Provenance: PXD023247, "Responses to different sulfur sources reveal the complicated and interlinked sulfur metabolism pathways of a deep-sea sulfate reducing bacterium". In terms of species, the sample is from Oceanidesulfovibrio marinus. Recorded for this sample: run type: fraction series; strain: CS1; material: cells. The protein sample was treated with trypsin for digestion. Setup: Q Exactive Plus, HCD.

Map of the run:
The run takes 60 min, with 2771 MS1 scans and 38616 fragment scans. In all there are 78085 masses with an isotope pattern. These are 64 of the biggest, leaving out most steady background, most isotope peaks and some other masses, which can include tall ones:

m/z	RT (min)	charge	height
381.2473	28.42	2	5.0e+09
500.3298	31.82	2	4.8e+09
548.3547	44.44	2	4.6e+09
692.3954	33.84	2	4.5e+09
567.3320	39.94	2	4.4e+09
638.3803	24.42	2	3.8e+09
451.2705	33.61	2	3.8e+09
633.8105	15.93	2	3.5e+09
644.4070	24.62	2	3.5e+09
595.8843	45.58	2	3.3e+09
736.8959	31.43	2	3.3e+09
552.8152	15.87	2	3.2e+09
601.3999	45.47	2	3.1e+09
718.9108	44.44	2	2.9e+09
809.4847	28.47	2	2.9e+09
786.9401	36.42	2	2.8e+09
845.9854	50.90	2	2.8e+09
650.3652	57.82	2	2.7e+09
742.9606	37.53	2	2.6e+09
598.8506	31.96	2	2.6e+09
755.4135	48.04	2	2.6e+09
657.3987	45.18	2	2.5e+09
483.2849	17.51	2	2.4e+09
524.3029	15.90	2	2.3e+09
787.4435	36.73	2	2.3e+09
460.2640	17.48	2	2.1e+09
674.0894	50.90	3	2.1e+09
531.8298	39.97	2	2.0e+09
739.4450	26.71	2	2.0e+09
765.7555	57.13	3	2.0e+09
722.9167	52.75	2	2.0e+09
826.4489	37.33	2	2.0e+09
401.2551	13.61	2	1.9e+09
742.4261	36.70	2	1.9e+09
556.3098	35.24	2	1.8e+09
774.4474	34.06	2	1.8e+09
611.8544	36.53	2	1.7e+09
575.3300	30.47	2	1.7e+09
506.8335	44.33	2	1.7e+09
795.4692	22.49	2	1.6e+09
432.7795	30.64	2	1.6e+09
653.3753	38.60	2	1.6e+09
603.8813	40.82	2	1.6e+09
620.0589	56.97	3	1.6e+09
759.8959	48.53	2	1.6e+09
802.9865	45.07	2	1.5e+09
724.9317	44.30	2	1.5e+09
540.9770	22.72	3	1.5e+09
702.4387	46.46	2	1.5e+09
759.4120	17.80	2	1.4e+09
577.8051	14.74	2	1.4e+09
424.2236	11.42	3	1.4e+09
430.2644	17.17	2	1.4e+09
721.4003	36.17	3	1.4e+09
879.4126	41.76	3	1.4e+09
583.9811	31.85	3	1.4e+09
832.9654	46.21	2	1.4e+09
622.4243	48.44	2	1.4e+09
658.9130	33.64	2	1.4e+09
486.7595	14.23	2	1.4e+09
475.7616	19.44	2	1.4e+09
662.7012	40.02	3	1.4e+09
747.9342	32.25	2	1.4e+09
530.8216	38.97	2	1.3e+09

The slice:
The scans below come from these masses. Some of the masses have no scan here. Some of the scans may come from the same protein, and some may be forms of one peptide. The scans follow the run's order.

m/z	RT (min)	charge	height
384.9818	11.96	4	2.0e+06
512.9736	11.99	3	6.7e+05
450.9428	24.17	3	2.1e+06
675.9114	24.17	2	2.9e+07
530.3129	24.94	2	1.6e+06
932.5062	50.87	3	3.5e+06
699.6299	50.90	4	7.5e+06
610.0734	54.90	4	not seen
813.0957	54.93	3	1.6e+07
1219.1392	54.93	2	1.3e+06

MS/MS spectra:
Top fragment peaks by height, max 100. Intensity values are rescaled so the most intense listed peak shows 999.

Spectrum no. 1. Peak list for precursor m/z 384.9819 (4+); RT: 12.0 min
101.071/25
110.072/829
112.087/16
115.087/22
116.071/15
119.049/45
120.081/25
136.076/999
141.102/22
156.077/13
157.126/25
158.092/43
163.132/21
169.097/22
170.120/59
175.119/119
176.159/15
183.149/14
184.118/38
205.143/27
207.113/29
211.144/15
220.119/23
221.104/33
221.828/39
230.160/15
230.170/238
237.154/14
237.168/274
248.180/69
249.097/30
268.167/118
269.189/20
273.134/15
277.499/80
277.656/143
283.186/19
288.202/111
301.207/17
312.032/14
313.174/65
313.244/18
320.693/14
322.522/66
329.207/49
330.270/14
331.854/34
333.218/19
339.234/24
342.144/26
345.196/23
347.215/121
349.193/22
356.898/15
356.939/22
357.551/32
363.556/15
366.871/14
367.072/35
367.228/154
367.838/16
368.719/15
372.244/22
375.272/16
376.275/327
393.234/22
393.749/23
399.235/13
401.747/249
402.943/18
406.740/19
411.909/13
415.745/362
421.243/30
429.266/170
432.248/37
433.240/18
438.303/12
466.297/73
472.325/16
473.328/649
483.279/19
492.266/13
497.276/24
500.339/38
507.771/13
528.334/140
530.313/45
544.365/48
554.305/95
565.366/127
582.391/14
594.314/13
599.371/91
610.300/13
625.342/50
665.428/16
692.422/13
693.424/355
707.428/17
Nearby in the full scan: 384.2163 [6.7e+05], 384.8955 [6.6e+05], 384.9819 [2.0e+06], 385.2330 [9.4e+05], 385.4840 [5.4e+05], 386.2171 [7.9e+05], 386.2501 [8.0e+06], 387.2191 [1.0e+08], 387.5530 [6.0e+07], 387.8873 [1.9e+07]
Identified fragments: Imm-Y (136.08), Imm-H (110.07), y2 (473.33), b5^2 (415.75), b4 (693.42), y1 (376.28), y2^2 (237.17), intact tag (230.17), b1 (367.23), b3 (565.37), b4^2 (347.22), b5^3 (277.50), b2 (466.30), y3 (544.37), b1^2 (184.12), b6^3 (331.85), Imm-Q (101.07), a1 (339.23), b6^2 (497.28), AP-CO internal (141.10), AP internal (169.10), b5-H2O^2 (406.74), b3^2 (283.19), y4 (707.43), a4 (665.43), a2 (438.30)
Best candidate: [+229.1629]-HVVQHYAPK[+229.1629]
Confidence: 99%
From: RNA polymerase sigma factor (DQK91_19695, A0A6P1ZDP3)

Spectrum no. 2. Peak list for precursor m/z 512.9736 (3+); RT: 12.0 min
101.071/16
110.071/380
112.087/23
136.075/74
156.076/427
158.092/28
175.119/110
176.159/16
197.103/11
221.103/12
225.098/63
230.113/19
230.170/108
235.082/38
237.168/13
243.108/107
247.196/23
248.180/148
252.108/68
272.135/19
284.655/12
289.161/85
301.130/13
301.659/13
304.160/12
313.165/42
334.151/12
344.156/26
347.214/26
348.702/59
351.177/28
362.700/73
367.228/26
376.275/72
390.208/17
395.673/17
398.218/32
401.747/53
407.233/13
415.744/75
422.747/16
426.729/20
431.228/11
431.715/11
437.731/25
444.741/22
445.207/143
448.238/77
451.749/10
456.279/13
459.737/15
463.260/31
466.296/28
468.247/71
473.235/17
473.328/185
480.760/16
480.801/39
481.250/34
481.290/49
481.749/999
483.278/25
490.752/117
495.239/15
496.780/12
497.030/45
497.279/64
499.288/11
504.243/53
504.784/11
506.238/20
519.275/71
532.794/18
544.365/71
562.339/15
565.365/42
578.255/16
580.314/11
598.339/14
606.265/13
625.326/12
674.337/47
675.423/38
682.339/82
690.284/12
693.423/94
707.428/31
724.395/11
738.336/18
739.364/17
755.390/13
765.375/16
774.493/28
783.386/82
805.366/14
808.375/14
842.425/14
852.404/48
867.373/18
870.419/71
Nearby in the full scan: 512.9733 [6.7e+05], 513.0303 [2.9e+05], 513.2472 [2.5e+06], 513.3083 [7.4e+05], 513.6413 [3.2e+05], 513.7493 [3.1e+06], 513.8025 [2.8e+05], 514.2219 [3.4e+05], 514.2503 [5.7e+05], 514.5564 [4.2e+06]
The same neutral mass as scan 1, at another charge and at about the same time. The peaks in common include scan 1's b4^2, b5^2, b6^2, y1, y2, y2^2, y3 and y4.
Identified fragments: Imm-H (110.07), y2 (473.33), intact tag (230.17), b4 (693.42), b5^2 (415.74), Imm-Y (136.08), y1 (376.28), y3 (544.37), b6^2 (497.28), b3 (565.37), y4 (707.43), b2 (466.30), b1 (367.23), b4^2 (347.21), b7^2 (532.79), Imm-Q (101.07), y5^2 (422.75), y2^2 (237.17), b5-NH3^2 (407.23)
Best candidate: [+229.1629]-HVVQHYAPK[+229.1629]
Confidence: 99%
From: RNA polymerase sigma factor (DQK91_19695, A0A6P1ZDP3)

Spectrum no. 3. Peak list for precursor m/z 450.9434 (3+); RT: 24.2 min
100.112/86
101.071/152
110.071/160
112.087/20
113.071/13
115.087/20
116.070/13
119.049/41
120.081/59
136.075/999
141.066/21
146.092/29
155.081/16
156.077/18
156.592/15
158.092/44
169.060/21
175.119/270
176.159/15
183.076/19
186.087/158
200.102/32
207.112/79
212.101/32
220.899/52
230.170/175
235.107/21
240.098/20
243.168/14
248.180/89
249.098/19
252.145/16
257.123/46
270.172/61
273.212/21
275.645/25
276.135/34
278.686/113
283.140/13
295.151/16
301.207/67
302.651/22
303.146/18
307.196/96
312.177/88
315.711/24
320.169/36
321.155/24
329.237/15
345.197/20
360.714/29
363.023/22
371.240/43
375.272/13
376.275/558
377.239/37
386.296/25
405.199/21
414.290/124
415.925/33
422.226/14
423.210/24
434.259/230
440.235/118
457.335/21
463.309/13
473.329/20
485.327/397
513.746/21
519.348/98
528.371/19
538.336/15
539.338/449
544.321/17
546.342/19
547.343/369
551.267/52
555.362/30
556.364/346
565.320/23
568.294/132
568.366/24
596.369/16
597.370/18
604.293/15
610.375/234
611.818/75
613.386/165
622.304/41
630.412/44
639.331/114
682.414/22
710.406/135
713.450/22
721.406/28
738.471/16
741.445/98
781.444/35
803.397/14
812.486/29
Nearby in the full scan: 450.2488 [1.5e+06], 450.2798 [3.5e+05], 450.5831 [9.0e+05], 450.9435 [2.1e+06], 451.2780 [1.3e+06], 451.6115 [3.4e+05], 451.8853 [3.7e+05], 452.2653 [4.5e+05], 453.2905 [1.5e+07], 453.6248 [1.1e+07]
Identified fragments: Imm-Y (136.08), y1 (376.28), y2 (539.34), b3 (485.33), b4 (556.36), y3 (610.38), intact tag (230.17), b5 (613.39), GQ internal (186.09), Imm-Q (101.07), b2 (414.29), b6 (741.45), AY-CO internal (207.11), b1 (301.21), y2^2 (270.17), AGQ internal (257.12), GQ-CO internal (158.09), QA internal (200.10), b7 (812.49), y4-NH3 (721.41), a2 (386.30), a6 (713.45), AY internal (235.11), a1 (273.21), a3 (457.34), a4 (528.37)
Best candidate: [+229.1629]-AIAAGQAYK[+229.1629]
Confidence: 99%
From: Cytochrome C (DQK91_18065, A0A6P1ZEJ1)

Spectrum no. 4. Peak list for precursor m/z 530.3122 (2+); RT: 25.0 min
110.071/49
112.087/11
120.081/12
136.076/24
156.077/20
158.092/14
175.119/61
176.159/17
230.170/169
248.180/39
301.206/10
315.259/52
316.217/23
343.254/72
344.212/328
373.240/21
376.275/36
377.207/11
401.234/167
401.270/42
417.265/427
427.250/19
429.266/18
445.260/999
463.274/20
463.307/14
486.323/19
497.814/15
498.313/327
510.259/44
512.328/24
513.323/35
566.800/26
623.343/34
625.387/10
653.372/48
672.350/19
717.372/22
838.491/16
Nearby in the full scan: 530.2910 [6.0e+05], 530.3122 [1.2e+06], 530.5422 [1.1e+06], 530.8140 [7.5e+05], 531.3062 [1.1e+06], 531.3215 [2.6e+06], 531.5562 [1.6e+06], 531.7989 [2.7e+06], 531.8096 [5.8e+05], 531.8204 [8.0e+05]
Identified fragments: p-CH4SO^2 (498.31), intact tag (230.17), b1 (343.25), y1 (175.12), a1 (315.26), y6-CH4SO (653.37), y6 (717.37), y1-NH3 (158.09), Imm-R-NH3 (112.09), b4 (625.39)
Best candidate: [+229.1629]-IPNAM[+15.9949]LR
Confidence: 45%
From: Na-K-Cl cotransporter (E8L03_18625, A0ABX6NL58), if the peptide is right

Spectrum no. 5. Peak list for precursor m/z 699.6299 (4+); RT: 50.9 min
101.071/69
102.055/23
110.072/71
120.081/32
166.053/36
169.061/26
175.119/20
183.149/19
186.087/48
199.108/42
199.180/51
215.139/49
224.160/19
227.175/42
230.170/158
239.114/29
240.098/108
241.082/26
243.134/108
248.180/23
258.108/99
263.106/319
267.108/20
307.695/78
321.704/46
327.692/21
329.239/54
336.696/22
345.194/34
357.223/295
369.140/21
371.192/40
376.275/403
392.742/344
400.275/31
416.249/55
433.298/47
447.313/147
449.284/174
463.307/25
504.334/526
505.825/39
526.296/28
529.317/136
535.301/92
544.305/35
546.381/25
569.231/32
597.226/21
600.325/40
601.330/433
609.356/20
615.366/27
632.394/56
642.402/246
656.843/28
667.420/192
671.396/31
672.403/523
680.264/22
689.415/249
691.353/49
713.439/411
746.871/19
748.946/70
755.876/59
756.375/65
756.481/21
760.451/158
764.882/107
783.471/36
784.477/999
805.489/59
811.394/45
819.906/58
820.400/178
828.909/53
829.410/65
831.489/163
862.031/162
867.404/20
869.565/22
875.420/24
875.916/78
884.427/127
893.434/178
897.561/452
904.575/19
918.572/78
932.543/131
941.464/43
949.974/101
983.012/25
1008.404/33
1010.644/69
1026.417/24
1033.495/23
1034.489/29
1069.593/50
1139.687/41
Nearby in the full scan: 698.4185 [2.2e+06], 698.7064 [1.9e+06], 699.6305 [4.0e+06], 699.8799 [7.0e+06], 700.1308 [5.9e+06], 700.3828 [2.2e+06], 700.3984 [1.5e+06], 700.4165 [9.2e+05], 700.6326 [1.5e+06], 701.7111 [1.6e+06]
Identified fragments: b6 (784.48), y3 (504.33), b7 (897.56), b5 (713.44), y1 (376.28), y5 (689.42), b4 (642.40), y15^2 (893.43), y14-NH3^2 (820.40), y7 (831.49), y6 (760.45), intact tag (230.17), y2 (447.31), b3 (529.32), y8 (932.54), y15-H2O^2 (884.43), EL internal (243.13), EQ-H2O internal (240.10), y13^2 (764.88), y16^2 (949.97), EQ internal (258.11), y9^2 (535.30), Imm-H (110.07), b8 (1010.64), Imm-Q (101.07), y14^2+i (829.41), y13-NH3^2 (756.38), y13-H2O^2 (755.88), y14-H2O^2 (819.91), y4 (632.39), y7^2 (416.25), b1 (329.24), y14^2 (828.91), LL-CO internal (199.18), y9 (1069.59), y12-H2O^2 (691.35), EL-CO internal (215.14), GQ internal (186.09), y16-NH3^2 (941.46), LL internal (227.18), b9 (1139.69), LEQ internal (371.19), b2 (400.28), HT internal (239.11), y9-H2O^2 (526.30), y11^2 (656.84), y4-NH3 (615.37), b16^2 (983.01), Imm-E (102.06), y5-NH3^2 (336.70), a7 (869.57), a6 (756.48), EH internal (267.11), y2^2 (224.16)
Best candidate: [+229.1629]-VAELAALLEQESNEHTAAGQGAK[+229.1629]
Confidence: 99%
From: Uncharacterized protein (E8L03_19205, A0ABX6NJQ7)

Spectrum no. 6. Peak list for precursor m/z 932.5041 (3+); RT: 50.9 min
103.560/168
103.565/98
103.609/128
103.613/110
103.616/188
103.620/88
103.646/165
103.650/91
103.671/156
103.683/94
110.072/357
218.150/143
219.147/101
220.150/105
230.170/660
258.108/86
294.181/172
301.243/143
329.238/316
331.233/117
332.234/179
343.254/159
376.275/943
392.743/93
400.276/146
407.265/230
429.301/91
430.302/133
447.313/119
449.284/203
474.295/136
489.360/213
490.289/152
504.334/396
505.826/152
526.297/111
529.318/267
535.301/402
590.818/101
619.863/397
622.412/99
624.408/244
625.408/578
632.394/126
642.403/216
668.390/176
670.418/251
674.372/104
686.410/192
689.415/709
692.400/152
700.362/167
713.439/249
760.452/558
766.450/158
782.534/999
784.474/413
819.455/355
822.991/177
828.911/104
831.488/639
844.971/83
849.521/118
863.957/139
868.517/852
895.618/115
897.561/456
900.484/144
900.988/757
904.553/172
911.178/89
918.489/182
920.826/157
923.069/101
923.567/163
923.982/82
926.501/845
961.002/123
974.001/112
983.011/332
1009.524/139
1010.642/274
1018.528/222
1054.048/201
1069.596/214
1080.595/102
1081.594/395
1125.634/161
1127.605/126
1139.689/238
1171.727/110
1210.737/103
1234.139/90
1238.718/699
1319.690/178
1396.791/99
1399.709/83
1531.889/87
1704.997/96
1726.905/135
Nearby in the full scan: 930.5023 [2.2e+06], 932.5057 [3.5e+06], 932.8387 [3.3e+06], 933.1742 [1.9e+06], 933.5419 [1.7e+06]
The same neutral mass as scan 5, at another charge and at about the same time. The peaks in common include scan 5's y3, y4, y5, y6, y7, y9, y9^2 and y14^2.
Identified fragments: y1 (376.28), p-H2O^3 (926.50), y5 (689.42), intact tag (230.17), y7 (831.49), y6 (760.45), b7 (897.56), b6 (784.47), y9^2 (535.30), y3 (504.33), Imm-H (110.07), b16^2 (983.01), b1 (329.24), b8 (1010.64), b3 (529.32), b5 (713.44), b9 (1139.69), b17^2 (1018.53), b4 (642.40), y9 (1069.60), b18^2 (1054.05), y12^2 (700.36), b2 (400.28), a1 (301.24), b17-H2O^2 (1009.52), b14 (1726.91), y4 (632.39), y2 (447.31), b16-H2O^2 (974.00), y9-H2O^2 (526.30), y14^2 (828.91), y10-H2O^2 (590.82), b11 (1396.79), y2-H2O (429.30), y22^2 (1234.14), EQ internal (258.11), y12 (1399.71), b15-NH3^2 (923.98)
Best candidate: [+229.1629]-VAELAALLEQESNEHTAAGQGAK[+229.1629]
Confidence: 99%
From: Uncharacterized protein (E8L03_19205, A0ABX6NJQ7)

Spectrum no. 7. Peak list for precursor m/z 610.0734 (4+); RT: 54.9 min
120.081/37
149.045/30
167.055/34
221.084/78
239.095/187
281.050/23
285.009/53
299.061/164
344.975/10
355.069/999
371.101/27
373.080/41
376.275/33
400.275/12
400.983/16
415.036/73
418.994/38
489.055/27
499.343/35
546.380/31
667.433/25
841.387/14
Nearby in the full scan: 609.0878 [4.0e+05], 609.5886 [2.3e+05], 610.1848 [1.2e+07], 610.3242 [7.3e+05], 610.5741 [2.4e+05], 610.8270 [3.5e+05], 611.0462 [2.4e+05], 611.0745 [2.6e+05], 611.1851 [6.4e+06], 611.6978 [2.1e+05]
Identified fragments: y1 (376.28)
Best candidate: [+229.1629]-TVAMLSDQTDWLDELNK[+229.1629]
Confidence: 60%
From: HAD family phosphatase (E8L03_17360, A0ABX6NIT7), if the peptide is right

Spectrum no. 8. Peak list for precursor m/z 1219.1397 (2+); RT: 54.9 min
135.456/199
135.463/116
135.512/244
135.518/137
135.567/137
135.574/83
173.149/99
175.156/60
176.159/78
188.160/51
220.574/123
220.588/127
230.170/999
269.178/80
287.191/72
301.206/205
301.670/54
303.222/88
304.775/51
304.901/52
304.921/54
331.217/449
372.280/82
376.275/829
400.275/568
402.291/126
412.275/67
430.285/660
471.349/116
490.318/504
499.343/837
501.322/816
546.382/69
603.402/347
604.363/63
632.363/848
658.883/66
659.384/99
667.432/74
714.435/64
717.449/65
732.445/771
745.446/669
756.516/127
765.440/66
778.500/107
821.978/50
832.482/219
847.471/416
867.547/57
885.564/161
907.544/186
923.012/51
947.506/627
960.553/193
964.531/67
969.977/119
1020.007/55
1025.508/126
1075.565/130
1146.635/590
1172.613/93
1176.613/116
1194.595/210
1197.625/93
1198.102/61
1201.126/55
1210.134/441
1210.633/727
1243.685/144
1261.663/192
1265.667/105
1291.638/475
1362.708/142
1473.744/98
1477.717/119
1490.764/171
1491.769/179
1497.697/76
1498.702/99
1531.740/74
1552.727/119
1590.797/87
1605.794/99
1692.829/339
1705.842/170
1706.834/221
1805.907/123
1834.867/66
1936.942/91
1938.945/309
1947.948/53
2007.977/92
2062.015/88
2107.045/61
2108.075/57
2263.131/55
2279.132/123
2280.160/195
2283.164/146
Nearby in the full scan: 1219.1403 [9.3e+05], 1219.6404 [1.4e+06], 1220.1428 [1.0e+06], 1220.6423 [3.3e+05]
Identified fragments: intact tag (230.17), b4 (632.36), y1 (376.28), b3 (501.32), y4 (732.45), p-NH3^2 (1210.63), b5 (745.45), b2 (430.29), b7 (947.51), y7 (1146.64), y2 (490.32), b10 (1291.64), b1 (331.22), p-H2O^2 (1210.13), y5 (847.47), y3 (603.40), y12 (1692.83), b13+i (1706.83), b6 (832.48), y6 (960.55), y8 (1261.66), y10+i (1491.77), y10 (1490.76), b13 (1705.84), y9 (1362.71), b8 (1075.57), a2 (402.29), y13 (1805.91), b11 (1477.72), b9 (1176.61), y11 (1605.79), y10-NH3 (1473.74), y15 (2007.98), y14 (1936.94), a1 (303.22), b12 (1590.80), b2-H2O (412.28), b14 (1834.87), a5 (717.45), y4-H2O (714.44), y16 (2107.05), b15 (1947.95)
Best candidate: [+229.1629]-TVAMLSDQTDWLDELNK[+229.1629]
Confidence: 99%
From: HAD family phosphatase (E8L03_17360, A0ABX6NIT7)

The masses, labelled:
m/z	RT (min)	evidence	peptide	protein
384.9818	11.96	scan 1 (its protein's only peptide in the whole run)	[+229.1629]-HVVQHYAPK[+229.1629]	RNA polymerase sigma factor (A0A6P1ZDP3) (rests on one peptide)
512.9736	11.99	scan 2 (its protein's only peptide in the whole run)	[+229.1629]-HVVQHYAPK[+229.1629]	RNA polymerase sigma factor (A0A6P1ZDP3) (rests on one peptide)
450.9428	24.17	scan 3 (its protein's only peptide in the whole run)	[+229.1629]-AIAAGQAYK[+229.1629]	Cytochrome C (A0A6P1ZEJ1) (rests on one peptide)
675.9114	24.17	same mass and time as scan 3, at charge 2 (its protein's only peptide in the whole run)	[+229.1629]-AIAAGQAYK[+229.1629]	Cytochrome C (A0A6P1ZEJ1) (rests on one peptide)
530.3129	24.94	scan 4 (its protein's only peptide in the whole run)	[+229.1629]-IPNAM[+15.9949]LR (only a guess)	Na-K-Cl cotransporter (A0ABX6NL58), if the peptide is right (rests on one peptide)
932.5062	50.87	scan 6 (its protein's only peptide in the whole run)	[+229.1629]-VAELAALLEQESNEHTAAGQGAK[+229.1629]	Uncharacterized protein (A0ABX6NJQ7) (rests on one peptide)
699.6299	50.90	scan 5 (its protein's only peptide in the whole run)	[+229.1629]-VAELAALLEQESNEHTAAGQGAK[+229.1629]	Uncharacterized protein (A0ABX6NJQ7) (rests on one peptide)
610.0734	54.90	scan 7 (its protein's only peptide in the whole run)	[+229.1629]-TVAMLSDQTDWLDELNK[+229.1629] (uncertain)	HAD family phosphatase (A0ABX6NIT7), if the peptide is right (rests on one peptide)
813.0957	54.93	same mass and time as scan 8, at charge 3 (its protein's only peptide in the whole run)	[+229.1629]-TVAMLSDQTDWLDELNK[+229.1629]	HAD family phosphatase (A0ABX6NIT7) (rests on one peptide)
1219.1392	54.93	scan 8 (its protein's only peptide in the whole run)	[+229.1629]-TVAMLSDQTDWLDELNK[+229.1629]	HAD family phosphatase (A0ABX6NIT7) (rests on one peptide)